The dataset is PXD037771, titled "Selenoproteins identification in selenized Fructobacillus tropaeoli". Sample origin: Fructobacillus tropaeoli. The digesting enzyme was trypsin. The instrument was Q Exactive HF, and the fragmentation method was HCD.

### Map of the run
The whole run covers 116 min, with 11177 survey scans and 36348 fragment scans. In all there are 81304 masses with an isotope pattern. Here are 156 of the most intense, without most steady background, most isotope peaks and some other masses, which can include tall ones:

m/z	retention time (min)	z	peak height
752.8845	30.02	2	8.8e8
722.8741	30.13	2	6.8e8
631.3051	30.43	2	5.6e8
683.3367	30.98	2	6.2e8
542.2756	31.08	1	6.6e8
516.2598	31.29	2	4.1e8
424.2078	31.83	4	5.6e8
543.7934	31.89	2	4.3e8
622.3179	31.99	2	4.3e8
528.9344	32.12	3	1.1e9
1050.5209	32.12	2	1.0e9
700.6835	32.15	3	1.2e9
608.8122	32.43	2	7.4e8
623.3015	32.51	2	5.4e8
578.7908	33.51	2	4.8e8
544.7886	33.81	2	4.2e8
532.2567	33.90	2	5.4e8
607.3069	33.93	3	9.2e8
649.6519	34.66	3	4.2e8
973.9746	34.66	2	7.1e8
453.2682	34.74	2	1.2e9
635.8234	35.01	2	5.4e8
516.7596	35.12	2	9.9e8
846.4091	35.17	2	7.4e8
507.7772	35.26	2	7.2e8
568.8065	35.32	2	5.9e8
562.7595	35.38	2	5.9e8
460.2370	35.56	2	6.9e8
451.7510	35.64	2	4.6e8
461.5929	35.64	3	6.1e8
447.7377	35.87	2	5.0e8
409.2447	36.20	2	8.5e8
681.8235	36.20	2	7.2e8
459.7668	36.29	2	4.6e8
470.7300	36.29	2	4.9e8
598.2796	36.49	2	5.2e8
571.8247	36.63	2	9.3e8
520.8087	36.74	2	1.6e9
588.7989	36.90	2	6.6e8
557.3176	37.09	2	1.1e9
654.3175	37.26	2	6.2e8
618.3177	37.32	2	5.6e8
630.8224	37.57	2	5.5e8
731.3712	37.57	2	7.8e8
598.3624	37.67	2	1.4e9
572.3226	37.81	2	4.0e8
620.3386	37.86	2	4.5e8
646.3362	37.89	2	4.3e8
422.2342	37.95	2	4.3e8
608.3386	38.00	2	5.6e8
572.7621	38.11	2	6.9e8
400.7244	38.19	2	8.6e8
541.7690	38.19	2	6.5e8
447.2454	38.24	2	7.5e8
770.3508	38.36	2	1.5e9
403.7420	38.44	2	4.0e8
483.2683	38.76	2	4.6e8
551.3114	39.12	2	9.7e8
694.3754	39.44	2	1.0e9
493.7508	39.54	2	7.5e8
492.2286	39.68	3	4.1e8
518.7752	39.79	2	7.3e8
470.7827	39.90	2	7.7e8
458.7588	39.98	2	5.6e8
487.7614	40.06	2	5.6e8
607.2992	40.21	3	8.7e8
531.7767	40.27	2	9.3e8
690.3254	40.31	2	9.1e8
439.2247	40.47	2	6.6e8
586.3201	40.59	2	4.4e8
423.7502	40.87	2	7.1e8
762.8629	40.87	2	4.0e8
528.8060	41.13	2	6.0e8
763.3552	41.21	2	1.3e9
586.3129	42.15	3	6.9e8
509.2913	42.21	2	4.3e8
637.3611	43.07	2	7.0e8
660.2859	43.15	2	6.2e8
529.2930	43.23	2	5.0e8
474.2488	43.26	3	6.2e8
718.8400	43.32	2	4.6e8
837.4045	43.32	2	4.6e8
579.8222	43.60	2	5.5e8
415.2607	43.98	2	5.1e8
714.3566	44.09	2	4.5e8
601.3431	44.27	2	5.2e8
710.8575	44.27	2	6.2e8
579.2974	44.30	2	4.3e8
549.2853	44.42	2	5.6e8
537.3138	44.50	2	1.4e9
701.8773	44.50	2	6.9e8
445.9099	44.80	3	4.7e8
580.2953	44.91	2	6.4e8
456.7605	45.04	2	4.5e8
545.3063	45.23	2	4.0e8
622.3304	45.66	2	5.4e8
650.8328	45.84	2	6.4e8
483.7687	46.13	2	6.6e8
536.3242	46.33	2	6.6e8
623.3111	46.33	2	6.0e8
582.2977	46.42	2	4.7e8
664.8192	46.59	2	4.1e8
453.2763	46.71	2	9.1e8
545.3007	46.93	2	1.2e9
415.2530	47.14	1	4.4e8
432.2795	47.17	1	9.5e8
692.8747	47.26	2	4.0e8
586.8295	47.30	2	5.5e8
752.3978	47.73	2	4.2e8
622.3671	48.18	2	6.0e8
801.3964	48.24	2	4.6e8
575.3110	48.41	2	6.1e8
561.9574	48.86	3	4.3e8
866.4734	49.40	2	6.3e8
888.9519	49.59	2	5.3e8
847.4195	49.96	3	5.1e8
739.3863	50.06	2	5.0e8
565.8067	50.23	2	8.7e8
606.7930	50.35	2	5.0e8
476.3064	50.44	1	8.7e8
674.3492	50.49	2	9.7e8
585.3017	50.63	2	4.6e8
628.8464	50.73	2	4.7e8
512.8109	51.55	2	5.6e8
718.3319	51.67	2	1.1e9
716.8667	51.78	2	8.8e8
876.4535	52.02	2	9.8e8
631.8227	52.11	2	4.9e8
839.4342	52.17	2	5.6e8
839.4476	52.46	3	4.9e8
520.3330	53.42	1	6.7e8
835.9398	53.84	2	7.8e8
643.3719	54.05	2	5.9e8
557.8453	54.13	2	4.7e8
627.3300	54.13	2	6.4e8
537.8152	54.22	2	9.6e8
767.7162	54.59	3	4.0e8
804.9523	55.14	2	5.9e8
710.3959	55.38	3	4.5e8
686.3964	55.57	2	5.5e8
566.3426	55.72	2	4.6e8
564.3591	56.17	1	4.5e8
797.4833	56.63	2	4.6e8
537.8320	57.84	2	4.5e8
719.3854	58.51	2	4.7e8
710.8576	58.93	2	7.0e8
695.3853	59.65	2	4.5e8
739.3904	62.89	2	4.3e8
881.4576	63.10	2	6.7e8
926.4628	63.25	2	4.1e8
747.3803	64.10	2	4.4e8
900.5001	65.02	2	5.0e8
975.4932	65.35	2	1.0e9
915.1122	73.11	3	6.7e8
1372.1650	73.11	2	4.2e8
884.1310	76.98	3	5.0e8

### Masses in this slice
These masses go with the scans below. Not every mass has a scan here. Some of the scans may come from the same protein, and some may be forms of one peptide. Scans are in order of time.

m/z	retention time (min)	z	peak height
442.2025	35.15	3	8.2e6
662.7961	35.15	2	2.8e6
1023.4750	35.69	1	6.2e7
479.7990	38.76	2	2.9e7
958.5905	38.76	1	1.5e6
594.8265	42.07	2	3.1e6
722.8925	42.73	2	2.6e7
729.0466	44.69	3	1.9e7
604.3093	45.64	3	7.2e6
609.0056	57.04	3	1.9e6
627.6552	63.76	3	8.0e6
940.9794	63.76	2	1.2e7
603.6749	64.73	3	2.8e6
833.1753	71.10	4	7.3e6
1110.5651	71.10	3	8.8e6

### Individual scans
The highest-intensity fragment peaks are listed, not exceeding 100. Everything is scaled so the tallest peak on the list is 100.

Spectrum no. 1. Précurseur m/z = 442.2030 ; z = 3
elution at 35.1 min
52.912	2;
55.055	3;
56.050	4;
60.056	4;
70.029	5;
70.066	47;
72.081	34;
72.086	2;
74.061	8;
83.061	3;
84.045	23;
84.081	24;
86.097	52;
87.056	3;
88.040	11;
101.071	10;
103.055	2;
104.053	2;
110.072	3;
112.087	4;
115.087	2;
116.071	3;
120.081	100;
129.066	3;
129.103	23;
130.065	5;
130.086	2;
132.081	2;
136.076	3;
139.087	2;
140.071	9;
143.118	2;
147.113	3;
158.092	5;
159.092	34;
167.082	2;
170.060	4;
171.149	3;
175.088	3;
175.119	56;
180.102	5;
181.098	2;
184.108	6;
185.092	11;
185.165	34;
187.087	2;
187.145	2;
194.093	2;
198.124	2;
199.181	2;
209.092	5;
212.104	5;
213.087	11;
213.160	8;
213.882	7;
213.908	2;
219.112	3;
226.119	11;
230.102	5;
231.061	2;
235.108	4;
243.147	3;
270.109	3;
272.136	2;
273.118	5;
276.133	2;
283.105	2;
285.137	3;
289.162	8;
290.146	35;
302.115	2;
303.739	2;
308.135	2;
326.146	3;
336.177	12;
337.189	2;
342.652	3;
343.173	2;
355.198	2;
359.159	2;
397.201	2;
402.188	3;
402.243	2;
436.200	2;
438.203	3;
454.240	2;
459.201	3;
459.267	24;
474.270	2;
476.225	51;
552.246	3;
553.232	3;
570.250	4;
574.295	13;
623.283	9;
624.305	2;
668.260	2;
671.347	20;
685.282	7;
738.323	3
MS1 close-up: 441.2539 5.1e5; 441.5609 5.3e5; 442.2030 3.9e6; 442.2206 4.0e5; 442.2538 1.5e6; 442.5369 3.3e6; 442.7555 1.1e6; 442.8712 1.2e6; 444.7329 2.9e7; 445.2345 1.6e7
Sequence: QTNKDDFWDR (99%)
Protein: Bifunctional protein GlmU (glmU, A0ABN9YRC3)
Matched peaks: y1+ 175.119 | y2+ 290.146 | y3+ 476.225 | y5+ 738.323 | y1-NH3+ 158.092 | y2-H2O+ 272.136 | y2-NH3+ 273.118 | y3-NH3+ 459.201 | y3-NH3++ 230.102 | b2-H2O+ 212.104 | b2-NH3+ 213.087 | b3-H2O+ 326.146 | b4-H2O+ 454.240 | b5-NH3+ 570.250 | b5-H2O++ 285.137 | b6-NH3+ 685.282 | b6-H2O++ 342.652 | a1+ 101.071 | precursor-H2O+++ 436.200 | internal-DD 231.061 | internal-NK 243.147 | internal-WD 302.115 | internal-KDD 359.159 | imm. T 74.061 | imm. Q-NH3 84.045 | imm. K-NH3 84.081 | imm. N 87.056 | imm. D 88.040 | imm. R-NH3 112.087 | imm. F 120.081 | imm. W 159.092

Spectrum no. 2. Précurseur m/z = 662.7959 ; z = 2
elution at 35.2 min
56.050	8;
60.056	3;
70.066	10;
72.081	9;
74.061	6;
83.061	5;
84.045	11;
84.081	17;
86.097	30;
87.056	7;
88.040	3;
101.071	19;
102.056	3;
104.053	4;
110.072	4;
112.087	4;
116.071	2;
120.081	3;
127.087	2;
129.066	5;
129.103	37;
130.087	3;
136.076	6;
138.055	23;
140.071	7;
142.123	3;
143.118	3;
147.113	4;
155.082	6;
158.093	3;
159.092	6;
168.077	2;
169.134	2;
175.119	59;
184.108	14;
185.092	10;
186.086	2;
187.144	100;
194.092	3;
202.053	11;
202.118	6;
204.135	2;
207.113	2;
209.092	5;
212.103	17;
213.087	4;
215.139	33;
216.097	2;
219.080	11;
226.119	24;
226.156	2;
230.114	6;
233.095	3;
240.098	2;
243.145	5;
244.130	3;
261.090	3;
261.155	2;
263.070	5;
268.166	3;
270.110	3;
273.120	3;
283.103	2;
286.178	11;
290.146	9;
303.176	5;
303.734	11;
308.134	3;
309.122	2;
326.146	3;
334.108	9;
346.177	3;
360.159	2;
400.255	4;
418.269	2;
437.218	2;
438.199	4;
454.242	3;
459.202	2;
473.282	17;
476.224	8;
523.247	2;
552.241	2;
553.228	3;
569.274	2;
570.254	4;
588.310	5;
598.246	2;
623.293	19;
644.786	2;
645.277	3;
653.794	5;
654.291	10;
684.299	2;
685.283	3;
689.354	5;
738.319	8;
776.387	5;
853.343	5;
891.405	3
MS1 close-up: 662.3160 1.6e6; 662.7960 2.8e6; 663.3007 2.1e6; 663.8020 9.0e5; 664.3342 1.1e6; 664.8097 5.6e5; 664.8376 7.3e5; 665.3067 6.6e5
The same neutral mass as scan 1, in a different charge state and at about the same time. Shared peaks include that scan's y1+, y2+, y3+ and y5+.
Sequence: QTNKDDFWDR (90%)
Protein: Bifunctional protein GlmU (glmU, A0ABN9YRC3)
Matched peaks: y1+ 175.119 | y2+ 290.146 | y3+ 476.224 | y4+ 623.293 | y5+ 738.319 | y6+ 853.343 | b2+ 230.114 | y1-NH3+ 158.093 | y2-NH3+ 273.120 | y3-NH3+ 459.202 | b2-H2O+ 212.103 | b2-NH3+ 213.087 | b3-H2O+ 326.146 | b4-H2O+ 454.242 | b5-H2O+ 569.274 | b5-NH3+ 570.254 | b6-H2O+ 684.299 | b6-NH3+ 685.283 | a1+ 101.071 | a2+ 202.118 | precursor-H2O++ 653.794 | precursor-NH3++ 654.291 | imm. T 74.061 | imm. Q-NH3 84.045 | imm. K-NH3 84.081 | imm. N 87.056 | imm. D 88.040 | imm. R-NH3 112.087 | imm. F 120.081 | imm. W 159.092
Probable second peptide in the scan: TIAM(ox)DSTDGLQR/2 at m/z 662.31, with b2+ 215.139 | b3+ 286.178 | y2+ 303.176 | y4+ 473.282 | y5+ 588.310 | y6+ 689.354 | y7+ 776.387

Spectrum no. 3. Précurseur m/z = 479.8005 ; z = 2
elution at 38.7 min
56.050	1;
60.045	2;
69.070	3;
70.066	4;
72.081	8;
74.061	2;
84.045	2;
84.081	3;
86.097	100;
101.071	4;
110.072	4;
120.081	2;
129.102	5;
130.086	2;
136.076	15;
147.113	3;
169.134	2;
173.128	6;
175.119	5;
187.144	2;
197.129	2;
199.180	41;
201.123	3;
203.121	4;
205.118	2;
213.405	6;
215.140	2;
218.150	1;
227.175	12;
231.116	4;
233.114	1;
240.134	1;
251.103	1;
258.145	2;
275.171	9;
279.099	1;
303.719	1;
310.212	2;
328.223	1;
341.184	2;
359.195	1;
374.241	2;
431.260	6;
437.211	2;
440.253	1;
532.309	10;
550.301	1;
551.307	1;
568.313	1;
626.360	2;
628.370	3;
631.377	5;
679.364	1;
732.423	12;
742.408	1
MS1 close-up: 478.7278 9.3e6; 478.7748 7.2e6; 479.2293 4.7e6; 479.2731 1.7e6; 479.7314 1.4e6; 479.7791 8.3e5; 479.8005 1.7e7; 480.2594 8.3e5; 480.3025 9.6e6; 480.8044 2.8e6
Sequence: ILTVTGVGAK (99%)
Protein: Bifunctional protein GlmU (glmU, A0ABN9YRC3)
Matched peaks: y1+ 147.113 | y2+ 218.150 | y3+ 275.171 | y4+ 374.241 | y5+ 431.260 | y6+ 532.309 | y7+ 631.377 | y8+ 732.423 | b2+ 227.175 | b3+ 328.223 | y1-H2O+ 129.102 | y1-NH3+ 130.086 | y2-NH3+ 201.123 | y3-NH3+ 258.145 | b3-H2O+ 310.212 | a2+ 199.180 | internal-LT-CO 187.144 | internal-LT-H2O 197.129 | internal-LT 215.140 | internal-TVTG 359.195 | imm. V 72.081 | imm. T 74.061 | imm. K-NH3 84.081 | imm. L/I 86.097

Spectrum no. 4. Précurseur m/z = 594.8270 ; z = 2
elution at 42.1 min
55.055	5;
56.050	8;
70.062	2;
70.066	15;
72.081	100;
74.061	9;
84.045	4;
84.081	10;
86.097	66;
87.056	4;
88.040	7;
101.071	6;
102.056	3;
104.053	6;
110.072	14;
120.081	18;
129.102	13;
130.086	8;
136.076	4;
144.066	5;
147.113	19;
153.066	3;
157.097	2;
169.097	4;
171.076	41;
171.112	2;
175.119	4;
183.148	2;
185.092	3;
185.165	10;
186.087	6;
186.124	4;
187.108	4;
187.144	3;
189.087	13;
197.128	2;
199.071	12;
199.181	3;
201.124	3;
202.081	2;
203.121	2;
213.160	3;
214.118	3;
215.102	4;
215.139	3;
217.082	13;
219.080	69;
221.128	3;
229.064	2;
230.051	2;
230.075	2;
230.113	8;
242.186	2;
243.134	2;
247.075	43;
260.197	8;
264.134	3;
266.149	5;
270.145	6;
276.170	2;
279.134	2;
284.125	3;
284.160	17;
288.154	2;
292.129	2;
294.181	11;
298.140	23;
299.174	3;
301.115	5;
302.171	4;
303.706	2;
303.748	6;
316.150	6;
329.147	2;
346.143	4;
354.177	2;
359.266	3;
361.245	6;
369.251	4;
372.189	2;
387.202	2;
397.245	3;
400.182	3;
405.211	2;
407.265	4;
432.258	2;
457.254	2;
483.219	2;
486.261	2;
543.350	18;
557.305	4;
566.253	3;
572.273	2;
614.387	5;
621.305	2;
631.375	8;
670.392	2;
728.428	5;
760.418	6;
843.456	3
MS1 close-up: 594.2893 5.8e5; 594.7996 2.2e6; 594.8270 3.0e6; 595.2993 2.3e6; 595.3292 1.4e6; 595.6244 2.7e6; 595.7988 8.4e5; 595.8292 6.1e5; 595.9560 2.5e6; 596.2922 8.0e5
Sequence: DTVIEGNVTLK (99%)
Protein: Bifunctional protein GlmU (glmU, A0ABN9YRC3)
Matched peaks: y1+ 147.113 | y2+ 260.197 | y3+ 361.245 | y6+ 631.375 | y7+ 760.418 | b2+ 217.082 | b3+ 316.150 | y1-H2O+ 129.102 | y1-NH3+ 130.086 | y2-H2O+ 242.186 | b2-H2O+ 199.071 | b3-H2O+ 298.140 | a1+ 88.040 | a2+ 189.087 | a3+ 288.154 | internal-EGN 301.115 | internal-GNVT 372.189 | internal-EGNV 400.182 | imm. V 72.081 | imm. T 74.061 | imm. E-H2O 84.045 | imm. K-NH3 84.081 | imm. L/I 86.097 | imm. N 87.056 | imm. E 102.056
Probable second peptide in the scan: DMVDNAPSVIK/2 at m/z 594.80, with b2+ 247.075 | b3+ 346.143 | y3+ 359.266 | y5+ 543.350 | y6+ 614.387 | y7+ 728.428 | y8+ 843.456

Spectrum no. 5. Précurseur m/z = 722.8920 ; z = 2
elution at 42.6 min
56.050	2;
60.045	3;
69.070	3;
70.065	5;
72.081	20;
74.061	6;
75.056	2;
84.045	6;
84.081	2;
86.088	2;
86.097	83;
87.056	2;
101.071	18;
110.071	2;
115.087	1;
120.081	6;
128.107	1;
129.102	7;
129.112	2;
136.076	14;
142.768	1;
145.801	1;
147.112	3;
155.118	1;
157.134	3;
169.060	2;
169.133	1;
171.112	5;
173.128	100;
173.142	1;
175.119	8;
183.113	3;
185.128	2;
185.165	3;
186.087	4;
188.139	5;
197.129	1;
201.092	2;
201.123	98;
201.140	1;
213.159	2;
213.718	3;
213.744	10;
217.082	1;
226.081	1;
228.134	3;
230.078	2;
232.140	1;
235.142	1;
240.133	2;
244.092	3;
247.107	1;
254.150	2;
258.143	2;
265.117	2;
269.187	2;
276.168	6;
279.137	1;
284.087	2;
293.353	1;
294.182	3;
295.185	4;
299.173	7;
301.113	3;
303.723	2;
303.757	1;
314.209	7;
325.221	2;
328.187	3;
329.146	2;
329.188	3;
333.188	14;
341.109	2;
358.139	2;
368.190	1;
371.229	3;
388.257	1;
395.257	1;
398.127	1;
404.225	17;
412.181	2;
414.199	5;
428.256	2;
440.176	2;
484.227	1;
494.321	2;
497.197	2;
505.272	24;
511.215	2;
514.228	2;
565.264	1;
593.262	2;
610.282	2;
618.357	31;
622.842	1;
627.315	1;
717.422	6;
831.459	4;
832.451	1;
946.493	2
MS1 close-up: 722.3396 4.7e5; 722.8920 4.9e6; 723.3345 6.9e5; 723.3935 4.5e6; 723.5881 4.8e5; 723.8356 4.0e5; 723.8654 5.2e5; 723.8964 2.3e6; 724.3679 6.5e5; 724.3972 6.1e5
Sequence: TVIGQDNVLTAGTR (99%)
Protein: Bifunctional protein GlmU (glmU, A0ABN9YRC3)
Matched peaks: y1+ 175.119 | y2+ 276.168 | y3+ 333.188 | y4+ 404.225 | y5+ 505.272 | y6+ 618.357 | y7+ 717.422 | y9+ 946.493 | b2+ 201.123 | b3+ 314.209 | b4+ 371.229 | b2-H2O+ 183.113 | a1+ 74.061 | a2+ 173.128 | internal-IG 171.112 | internal-VI-CO 185.165 | internal-GQ 186.087 | internal-VI 213.159 | internal-DN 230.078 | internal-QD 244.092 | internal-IGQ 299.173 | internal-GQD 301.113 | internal-DNV 329.146 | internal-IGQD 414.199 | imm. V 72.081 | imm. Q-NH3 84.045 | imm. L/I 86.097 | imm. N 87.056 | imm. Q 101.071 | imm. R 129.112

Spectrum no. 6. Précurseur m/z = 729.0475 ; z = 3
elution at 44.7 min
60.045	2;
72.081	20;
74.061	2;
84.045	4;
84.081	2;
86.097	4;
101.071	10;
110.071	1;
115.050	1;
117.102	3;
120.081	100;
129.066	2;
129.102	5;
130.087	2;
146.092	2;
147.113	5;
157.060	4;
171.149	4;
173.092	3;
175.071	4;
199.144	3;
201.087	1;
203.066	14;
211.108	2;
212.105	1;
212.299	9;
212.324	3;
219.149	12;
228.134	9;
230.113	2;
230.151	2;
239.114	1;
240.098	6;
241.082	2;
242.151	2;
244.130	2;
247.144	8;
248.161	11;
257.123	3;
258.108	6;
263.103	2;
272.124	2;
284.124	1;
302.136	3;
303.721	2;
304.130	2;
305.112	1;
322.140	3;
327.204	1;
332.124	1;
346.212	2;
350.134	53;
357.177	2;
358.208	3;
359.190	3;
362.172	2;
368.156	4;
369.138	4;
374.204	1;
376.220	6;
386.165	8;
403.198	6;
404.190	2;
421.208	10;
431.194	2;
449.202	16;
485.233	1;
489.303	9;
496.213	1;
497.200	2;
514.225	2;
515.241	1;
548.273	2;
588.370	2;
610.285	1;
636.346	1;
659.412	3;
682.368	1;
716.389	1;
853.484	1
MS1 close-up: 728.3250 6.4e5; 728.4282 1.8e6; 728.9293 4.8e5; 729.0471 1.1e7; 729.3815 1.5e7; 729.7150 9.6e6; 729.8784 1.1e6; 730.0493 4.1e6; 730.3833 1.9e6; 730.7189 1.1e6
Sequence: SDFVVQEQQLGTGHAVLQTK (99%)
Protein: Bifunctional protein GlmU (glmU, A0ABN9YRC3)
Matched peaks: y1+ 147.113 | y1++ 74.061 | y2+ 248.161 | y3+ 376.220 | y4+ 489.303 | y5+ 588.370 | y6+ 659.412 | y8+ 853.484 | b2+ 203.066 | b3+ 350.134 | b4+ 449.202 | b5+ 548.273 | y1-H2O+ 129.102 | y1-NH3+ 130.087 | y2-H2O+ 230.151 | y3-H2O+ 358.208 | y3-NH3+ 359.190 | y13-NH3++ 682.368 | b3-H2O+ 332.124 | b4-H2O+ 431.194 | a1+ 60.045 | a2+ 175.071 | a3+ 322.140 | a4+ 421.208 | internal-VV-CO 171.149 | internal-VV 199.144 | internal-QT-H2O 212.105 | internal-FV-CO 219.149 | internal-VQ 228.134 | internal-QT 230.113 | internal-QE-H2O 240.098 | internal-QL 242.151 | internal-FV 247.144 | internal-QQ 257.123 | internal-QE 258.108 | internal-DF 263.103 | internal-VVQ 327.204 | internal-FVV 346.212 | internal-VQE 357.177 | internal-DFV 362.172 | internal-QEQ-H2O 368.156 | internal-QEQ 386.165 | internal-VQEQ 485.233 | internal-QEQQ 514.225 | imm. V 72.081 | imm. E-H2O 84.045 | imm. K-NH3 84.081 | imm. L/I 86.097 | imm. Q 101.071 | imm. H 110.071 | imm. F 120.081

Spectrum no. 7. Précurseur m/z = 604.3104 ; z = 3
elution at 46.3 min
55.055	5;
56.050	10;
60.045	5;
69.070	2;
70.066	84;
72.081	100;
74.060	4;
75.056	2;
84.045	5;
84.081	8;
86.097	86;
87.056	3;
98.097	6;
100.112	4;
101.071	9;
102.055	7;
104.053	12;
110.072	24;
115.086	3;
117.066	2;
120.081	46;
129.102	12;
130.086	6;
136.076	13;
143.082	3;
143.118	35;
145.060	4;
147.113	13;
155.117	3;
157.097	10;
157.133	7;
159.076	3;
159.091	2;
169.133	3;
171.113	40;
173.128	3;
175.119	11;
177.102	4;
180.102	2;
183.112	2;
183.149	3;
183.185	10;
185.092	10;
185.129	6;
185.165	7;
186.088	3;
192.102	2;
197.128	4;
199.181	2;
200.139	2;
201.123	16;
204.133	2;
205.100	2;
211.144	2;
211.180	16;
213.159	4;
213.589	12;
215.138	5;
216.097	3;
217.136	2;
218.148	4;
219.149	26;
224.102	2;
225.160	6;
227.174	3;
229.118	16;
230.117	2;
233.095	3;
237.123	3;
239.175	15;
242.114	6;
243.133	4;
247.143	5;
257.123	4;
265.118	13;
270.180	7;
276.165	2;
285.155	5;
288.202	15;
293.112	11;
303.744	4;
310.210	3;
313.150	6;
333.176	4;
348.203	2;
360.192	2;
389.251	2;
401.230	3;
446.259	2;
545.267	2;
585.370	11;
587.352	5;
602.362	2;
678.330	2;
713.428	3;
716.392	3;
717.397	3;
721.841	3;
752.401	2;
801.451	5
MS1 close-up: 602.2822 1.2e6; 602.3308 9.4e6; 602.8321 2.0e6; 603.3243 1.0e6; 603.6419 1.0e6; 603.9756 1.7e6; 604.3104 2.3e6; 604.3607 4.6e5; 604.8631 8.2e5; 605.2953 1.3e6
Sequence: unknown

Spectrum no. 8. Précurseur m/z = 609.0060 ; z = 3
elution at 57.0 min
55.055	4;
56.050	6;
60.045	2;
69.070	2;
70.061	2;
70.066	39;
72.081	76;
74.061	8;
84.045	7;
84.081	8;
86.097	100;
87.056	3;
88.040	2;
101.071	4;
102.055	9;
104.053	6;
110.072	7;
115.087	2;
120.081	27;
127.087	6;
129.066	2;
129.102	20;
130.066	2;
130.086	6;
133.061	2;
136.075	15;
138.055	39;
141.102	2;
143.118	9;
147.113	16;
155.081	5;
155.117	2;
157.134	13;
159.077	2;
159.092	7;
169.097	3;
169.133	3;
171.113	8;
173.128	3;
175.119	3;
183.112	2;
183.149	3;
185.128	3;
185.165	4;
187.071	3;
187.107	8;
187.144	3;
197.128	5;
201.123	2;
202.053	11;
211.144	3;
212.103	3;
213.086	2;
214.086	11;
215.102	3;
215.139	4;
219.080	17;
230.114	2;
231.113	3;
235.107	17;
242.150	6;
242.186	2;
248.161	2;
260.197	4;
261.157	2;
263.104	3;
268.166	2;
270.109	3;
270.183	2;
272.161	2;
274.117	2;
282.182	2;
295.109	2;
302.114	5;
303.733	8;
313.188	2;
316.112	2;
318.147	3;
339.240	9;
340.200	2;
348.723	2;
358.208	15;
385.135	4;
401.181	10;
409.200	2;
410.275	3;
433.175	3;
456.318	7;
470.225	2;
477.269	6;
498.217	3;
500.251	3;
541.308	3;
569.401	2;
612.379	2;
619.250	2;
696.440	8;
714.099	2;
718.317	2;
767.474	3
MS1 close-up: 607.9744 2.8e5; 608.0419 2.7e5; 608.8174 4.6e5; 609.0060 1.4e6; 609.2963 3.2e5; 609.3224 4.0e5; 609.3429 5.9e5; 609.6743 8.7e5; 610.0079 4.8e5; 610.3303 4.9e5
Sequence: AM(ox)VDWVVAAVAPLKPNK (99%)
Protein: Bifunctional protein GlmU (glmU, A0ABN9YRC3)
Matched peaks: y1+ 147.113 | y1++ 74.061 | y2+ 261.157 | y3+ 358.208 | y6+ 696.440 | y6++ 348.723 | y7+ 767.474 | b2+ 219.080 | b3+ 318.147 | b4+ 433.175 | b5+ 619.250 | b6+ 718.317 | y1-H2O+ 129.102 | y1-NH3+ 130.086 | y3-H2O+ 340.200 | b2-CH4SO+ 155.081 | internal-AP-CO 141.102 | internal-VA-CO 143.118 | internal-AP 169.097 | internal-VA 171.113 | internal-PL-CO 183.149 | internal-VD-CO 187.107 | internal-PL 211.144 | internal-PN 212.103 | internal-VD 215.102 | internal-VAA 242.150 | internal-LK 242.186 | internal-VAP 268.166 | internal-VVA 270.183 | internal-DW-CO 274.117 | internal-APL 282.182 | internal-DW 302.114 | internal-AAVA 313.188 | internal-PLK 339.240 | internal-VDW 401.181 | internal-APLK 410.275 | internal-VDWV 500.251 | imm. P 70.066 | imm. V 72.081 | imm. K-NH3 84.081 | imm. L/I 86.097 | imm. N 87.056 | imm. D 88.040 | imm. M 104.053 | imm. W 159.092

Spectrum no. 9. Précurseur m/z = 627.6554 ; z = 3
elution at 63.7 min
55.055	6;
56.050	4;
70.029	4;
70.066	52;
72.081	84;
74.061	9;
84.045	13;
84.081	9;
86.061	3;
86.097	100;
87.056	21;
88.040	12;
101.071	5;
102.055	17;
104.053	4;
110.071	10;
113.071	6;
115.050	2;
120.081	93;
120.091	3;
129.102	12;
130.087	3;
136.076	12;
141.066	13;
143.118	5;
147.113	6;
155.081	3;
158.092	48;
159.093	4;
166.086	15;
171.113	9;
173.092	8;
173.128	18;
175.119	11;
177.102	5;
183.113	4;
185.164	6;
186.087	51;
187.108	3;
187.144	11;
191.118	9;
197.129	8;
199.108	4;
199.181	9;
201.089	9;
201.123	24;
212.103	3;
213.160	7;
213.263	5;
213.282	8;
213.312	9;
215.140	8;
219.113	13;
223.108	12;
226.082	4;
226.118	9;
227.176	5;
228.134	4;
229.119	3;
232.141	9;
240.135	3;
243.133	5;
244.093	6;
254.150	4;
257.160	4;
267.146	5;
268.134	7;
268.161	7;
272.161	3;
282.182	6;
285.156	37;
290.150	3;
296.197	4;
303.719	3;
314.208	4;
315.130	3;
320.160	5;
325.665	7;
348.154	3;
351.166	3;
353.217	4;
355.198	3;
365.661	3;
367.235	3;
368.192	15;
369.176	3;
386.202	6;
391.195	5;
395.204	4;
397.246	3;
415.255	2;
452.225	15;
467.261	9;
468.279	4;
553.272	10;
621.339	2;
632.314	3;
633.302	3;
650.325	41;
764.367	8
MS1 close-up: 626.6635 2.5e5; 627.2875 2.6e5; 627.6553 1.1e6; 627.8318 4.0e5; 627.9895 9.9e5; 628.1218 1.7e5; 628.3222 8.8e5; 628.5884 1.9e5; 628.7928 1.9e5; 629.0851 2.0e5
Sequence: NAVTVLTAFAENPTGYGR (99%)
Protein: Bifunctional protein GlmU (glmU, A0ABN9YRC3)
Matched peaks: y1+ 175.119 | y2+ 232.141 | y3+ 395.204 | y4+ 452.225 | y5+ 553.272 | y6+ 650.325 | y6++ 325.665 | y7+ 764.367 | b2+ 186.087 | b3+ 285.156 | b4+ 386.202 | y6-H2O+ 632.314 | y6-NH3+ 633.302 | b3-H2O+ 267.146 | b4-H2O+ 368.192 | b4-NH3+ 369.176 | b5-H2O+ 467.261 | a1+ 87.056 | a2+ 158.092 | a3+ 257.160 | internal-AV-CO 143.118 | internal-TA-H2O 155.081 | internal-AV 171.113 | internal-TA 173.092 | internal-VT-CO 173.128 | internal-VT-H2O 183.113 | internal-VL-CO 185.164 | internal-LT-CO 187.144 | internal-AF-CO 191.118 | internal-LT-H2O 197.129 | internal-PT 199.108 | internal-AE 201.089 | internal-VT 201.123 | internal-NP 212.103 | internal-VL 213.160 | internal-LT 215.140 | internal-AF 219.113 | internal-EN-H2O 226.082 | internal-EN 244.093 | internal-AVT-H2O 254.150 | internal-AVT 272.161 | internal-AFA 290.150 | internal-TVL-H2O 296.197 | internal-TVL 314.208 | internal-AEN 315.130 | internal-TAF 320.160 | internal-FAE 348.154 | internal-TAFA 391.195 | internal-TVLT 415.255 | imm. P 70.066 | imm. V 72.081 | imm. T 74.061 | imm. E-H2O 84.045 | imm. L/I 86.097 | imm. E 102.055 | imm. F 120.081 | imm. Y 136.076

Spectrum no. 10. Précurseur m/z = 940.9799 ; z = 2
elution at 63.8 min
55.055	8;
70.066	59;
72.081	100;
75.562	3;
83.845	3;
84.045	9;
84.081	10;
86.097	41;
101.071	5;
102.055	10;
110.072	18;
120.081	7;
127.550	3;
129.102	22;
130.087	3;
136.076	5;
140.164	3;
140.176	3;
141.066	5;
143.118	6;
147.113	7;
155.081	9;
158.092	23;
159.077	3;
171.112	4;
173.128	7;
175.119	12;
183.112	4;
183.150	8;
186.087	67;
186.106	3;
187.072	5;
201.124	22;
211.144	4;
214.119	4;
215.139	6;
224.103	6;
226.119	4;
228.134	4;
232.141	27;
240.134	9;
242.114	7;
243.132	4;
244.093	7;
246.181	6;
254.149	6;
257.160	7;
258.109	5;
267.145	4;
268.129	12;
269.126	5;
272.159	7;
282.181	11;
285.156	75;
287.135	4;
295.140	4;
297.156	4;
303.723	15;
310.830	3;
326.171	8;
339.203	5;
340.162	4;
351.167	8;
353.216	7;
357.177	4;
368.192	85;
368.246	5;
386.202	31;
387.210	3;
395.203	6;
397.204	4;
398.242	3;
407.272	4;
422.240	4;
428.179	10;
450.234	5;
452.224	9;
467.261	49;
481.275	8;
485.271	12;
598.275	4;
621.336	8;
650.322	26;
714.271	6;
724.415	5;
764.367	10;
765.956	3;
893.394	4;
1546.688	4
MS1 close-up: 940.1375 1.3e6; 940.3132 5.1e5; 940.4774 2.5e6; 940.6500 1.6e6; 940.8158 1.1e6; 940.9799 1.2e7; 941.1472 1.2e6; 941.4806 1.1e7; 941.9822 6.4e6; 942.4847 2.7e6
The same neutral mass as scan 9, in a different charge state and at about the same time. Recurring here: that scan's b3+, b4+, y1+, y2+, y3+, y4+, y6+ and y7+.
Sequence: NAVTVLTAFAENPTGYGR (99%)
Protein: Bifunctional protein GlmU (glmU, A0ABN9YRC3)
Matched peaks: y1+ 175.119 | y2+ 232.141 | y3+ 395.203 | y4+ 452.224 | y6+ 650.322 | y7+ 764.367 | b2+ 186.087 | b3+ 285.156 | b4+ 386.202 | b5+ 485.271 | b3-H2O+ 267.145 | b3-NH3+ 268.129 | b4-H2O+ 368.192 | b5-H2O+ 467.261 | a2+ 158.092 | a3+ 257.160 | internal-TG-H2O 141.066 | internal-AV-CO 143.118 | internal-TG 159.077 | internal-AV 171.112 | internal-VT-CO 173.128 | internal-VT-H2O 183.112 | internal-VT 201.124 | internal-LT 215.139 | internal-EN 244.093 | internal-AVT-H2O 254.149 | internal-AVT 272.159 | imm. P 70.066 | imm. V 72.081 | imm. E-H2O 84.045 | imm. L/I 86.097 | imm. E 102.055 | imm. F 120.081 | imm. Y 136.076

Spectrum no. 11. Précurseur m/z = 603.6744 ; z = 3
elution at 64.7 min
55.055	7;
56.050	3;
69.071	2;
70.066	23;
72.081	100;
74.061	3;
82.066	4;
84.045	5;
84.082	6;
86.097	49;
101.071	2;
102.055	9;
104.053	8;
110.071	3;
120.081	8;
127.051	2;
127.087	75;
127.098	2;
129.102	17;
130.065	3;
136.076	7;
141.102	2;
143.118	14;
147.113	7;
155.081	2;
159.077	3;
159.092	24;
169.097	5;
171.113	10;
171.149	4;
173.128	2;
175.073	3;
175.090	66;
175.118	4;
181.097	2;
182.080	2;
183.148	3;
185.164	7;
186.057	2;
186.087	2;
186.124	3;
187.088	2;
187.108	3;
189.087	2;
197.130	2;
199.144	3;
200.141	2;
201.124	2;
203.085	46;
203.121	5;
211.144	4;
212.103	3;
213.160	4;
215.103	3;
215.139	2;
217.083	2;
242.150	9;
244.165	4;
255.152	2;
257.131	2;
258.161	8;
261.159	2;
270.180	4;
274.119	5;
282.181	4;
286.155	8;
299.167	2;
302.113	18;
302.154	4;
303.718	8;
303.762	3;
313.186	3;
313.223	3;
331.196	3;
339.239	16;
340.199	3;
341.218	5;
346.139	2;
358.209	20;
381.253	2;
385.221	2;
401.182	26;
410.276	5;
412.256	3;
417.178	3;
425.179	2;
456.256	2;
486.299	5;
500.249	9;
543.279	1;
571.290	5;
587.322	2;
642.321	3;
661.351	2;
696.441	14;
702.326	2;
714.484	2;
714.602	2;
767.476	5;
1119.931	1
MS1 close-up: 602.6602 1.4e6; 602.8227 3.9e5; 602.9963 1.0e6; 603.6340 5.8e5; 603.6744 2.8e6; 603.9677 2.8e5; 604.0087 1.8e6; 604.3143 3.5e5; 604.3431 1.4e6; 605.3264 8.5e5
Compared with scan 8, the neutral mass is about 15.99 Da lighter. Recurring here: that scan's y1+, y1++, y2+, y3+, y6+ and y7+. Moved by the same mass: that scan's b2+ to 203.085, b3+ to 302.154, b4+ to 417.178, b6+ to 702.326.
Sequence: AMVDWVVAAVAPLKPNK (99%)
Protein: Bifunctional protein GlmU (glmU, A0ABN9YRC3)
Matched peaks: y1+ 147.113 | y1++ 74.061 | y2+ 261.159 | y3+ 358.209 | y4+ 486.299 | y6+ 696.441 | y7+ 767.476 | b2+ 203.085 | b3+ 302.154 | b4+ 417.178 | b6+ 702.326 | y1-H2O+ 129.102 | y3-H2O+ 340.199 | a2+ 175.090 | internal-AP-CO 141.102 | internal-VA-CO 143.118 | internal-AP 169.097 | internal-VA 171.113 | internal-VV-CO 171.149 | internal-PL-CO 183.148 | internal-VD-CO 187.108 | internal-VV 199.144 | internal-PL 211.144 | internal-PN 212.103 | internal-VD 215.103 | internal-VAA 242.150 | internal-WV-CO 258.161 | internal-VVA 270.180 | internal-DW-CO 274.119 | internal-APL 282.181 | internal-WV 286.155 | internal-DW 302.113 | internal-AAVA 313.186 | internal-PLK 339.239 | internal-VVAA 341.218 | internal-VAPL 381.253 | internal-WVV 385.221 | internal-VDW 401.182 | internal-APLK 410.276 | internal-VDWV 500.249 | imm. P 70.066 | imm. V 72.081 | imm. K-NH3 84.082 | imm. L/I 86.097 | imm. M 104.053 | imm. W 159.092

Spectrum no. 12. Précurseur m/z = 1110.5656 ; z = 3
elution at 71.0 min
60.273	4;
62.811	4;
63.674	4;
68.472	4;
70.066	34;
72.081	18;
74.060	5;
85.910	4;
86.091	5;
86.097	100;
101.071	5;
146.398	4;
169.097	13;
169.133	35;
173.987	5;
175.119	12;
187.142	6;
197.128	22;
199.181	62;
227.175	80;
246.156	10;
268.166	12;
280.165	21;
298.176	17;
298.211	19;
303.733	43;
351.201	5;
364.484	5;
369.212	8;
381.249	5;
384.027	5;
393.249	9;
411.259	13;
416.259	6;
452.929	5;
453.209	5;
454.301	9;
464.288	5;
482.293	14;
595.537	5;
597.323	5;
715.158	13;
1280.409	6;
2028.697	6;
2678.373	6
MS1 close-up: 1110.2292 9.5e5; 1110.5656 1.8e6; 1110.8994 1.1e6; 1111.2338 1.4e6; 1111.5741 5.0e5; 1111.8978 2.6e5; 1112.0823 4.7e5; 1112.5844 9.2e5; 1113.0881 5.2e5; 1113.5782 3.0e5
Sequence: IIAPVTLADESITAAGSTITDDVDFHQMGIAR picked at isotope +1 (60%) / something unlisted (40%)
Protein: Bifunctional protein GlmU (glmU, A0ABN9YRC3), if the peptide is right
Matched peaks: y1+ 175.119 | y2+ 246.156 | y4+ 416.259 | b2+ 227.175 | b3+ 298.211 | a2+ 199.181 | internal-AP 169.097 | internal-PV-CO 169.133 | internal-PV 197.128 | internal-APV 268.166 | internal-PVT-H2O 280.165 | internal-PVT 298.176 | internal-APVT 369.212 | internal-IAPV 381.249 | internal-PVTL 411.259 | internal-PVTLA 482.293 | internal-PVTLAD 597.323 | imm. P 70.066 | imm. V 72.081 | imm. T 74.060 | imm. L/I 86.097 | imm. Q 101.071

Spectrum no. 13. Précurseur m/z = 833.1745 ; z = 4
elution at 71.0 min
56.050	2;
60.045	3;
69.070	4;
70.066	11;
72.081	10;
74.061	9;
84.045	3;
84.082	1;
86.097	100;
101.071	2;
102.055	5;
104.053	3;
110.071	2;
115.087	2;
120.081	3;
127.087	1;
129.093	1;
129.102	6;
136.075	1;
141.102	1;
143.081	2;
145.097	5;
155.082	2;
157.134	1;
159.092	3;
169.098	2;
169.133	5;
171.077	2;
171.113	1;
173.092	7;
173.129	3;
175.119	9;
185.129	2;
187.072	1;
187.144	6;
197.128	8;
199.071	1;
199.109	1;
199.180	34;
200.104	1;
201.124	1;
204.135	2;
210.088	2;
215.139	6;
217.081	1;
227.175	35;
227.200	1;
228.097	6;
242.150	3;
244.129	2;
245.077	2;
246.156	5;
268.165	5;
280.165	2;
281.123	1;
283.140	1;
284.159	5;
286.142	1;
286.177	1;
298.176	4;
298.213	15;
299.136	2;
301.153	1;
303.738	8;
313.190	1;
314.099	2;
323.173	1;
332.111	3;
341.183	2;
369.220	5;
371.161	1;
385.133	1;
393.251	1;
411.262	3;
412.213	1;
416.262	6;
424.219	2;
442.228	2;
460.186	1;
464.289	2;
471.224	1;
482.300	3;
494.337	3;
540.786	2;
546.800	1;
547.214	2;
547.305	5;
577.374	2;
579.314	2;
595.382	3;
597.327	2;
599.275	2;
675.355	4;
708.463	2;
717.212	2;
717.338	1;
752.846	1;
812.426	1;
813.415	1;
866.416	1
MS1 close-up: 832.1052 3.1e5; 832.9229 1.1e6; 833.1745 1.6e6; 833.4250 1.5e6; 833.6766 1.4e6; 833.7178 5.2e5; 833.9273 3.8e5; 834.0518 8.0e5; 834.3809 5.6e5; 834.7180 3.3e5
Sequence: IIAPVTLADESITAAGSTITDDVDFHQMGIAR picked at isotope +1 (90%)
Protein: Bifunctional protein GlmU (glmU, A0ABN9YRC3)
Matched peaks: y1+ 175.119 | y2+ 246.156 | y4+ 416.262 | y5+ 547.305 | y6+ 675.355 | y7+ 812.426 | y13++ 752.846 | b2+ 227.175 | b3+ 298.213 | b5+ 494.337 | b6+ 595.382 | b7+ 708.463 | b6-H2O+ 577.374 | a2+ 199.180 | internal-AA-CO 115.087 | internal-AP-CO 141.102 | internal-AA 143.081 | internal-TA-CO 145.097 | internal-TA-H2O 155.082 | internal-IA-CO 157.134 | internal-AP 169.098 | internal-PV-CO 169.133 | internal-GI 171.113 | internal-TA 173.092 | internal-VT-CO 173.129 | internal-IA 185.129 | internal-AD 187.072 | internal-TL-CO 187.144 | internal-PV 197.128 | internal-ES-H2O 199.071 | internal-AAG 200.104 | internal-VT 201.124 | internal-TL 215.139 | internal-ES 217.081 | internal-GIA 242.150 | internal-TAA 244.129 | internal-DE 245.077 | internal-APV 268.165 | internal-PVT-H2O 280.165 | internal-TLA 286.177 | internal-PVT 298.176 | internal-TAAG 301.153 | internal-DES-H2O 314.099 | internal-DES 332.111 | internal-PVTL 411.262 | internal-PVTLA 482.300 | internal-PVTLAD 597.327 | imm. S 60.045 | imm. P 70.066 | imm. V 72.081 | imm. T 74.061 | imm. E-H2O 84.045 | imm. L/I 86.097 | imm. Q 101.071 | imm. E 102.055 | imm. M 104.053 | imm. H 110.071 | imm. F 120.081

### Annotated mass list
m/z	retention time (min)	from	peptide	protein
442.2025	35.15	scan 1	QTNKDDFWDR	glmU
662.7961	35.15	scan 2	QTNKDDFWDR	glmU
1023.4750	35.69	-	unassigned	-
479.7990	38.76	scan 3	ILTVTGVGAK	glmU
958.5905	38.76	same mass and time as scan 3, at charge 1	ILTVTGVGAK	glmU
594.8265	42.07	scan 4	DTVIEGNVTLK	glmU
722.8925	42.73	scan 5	TVIGQDNVLTAGTR	glmU
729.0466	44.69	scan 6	SDFVVQEQQLGTGHAVLQTK	glmU
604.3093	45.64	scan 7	unassigned	-
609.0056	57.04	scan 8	AM(ox)VDWVVAAVAPLKPNK	glmU
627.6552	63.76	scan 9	NAVTVLTAFAENPTGYGR	glmU
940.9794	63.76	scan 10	NAVTVLTAFAENPTGYGR	glmU
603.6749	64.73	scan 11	AMVDWVVAAVAPLKPNK	glmU
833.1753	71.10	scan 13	IIAPVTLADESITAAGSTITDDVDFHQMGIAR picked at isotope +1	glmU
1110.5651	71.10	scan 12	IIAPVTLADESITAAGSTITDDVDFHQMGIAR picked at isotope +1 (uncertain)	glmU, if the peptide is right

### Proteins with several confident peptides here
- Scans 1, 2, 3, 4, 5, 6, 8, 9, 10, 11 and 13: 8 peptides of Bifunctional protein GlmU (glmU, A0ABN9YRC3). These scans cover residues 32-58, 68-87, 124-141, 272-282, 285-298, 409-440 and 443-452 of its 458 residues. Scan 12 may belong here too.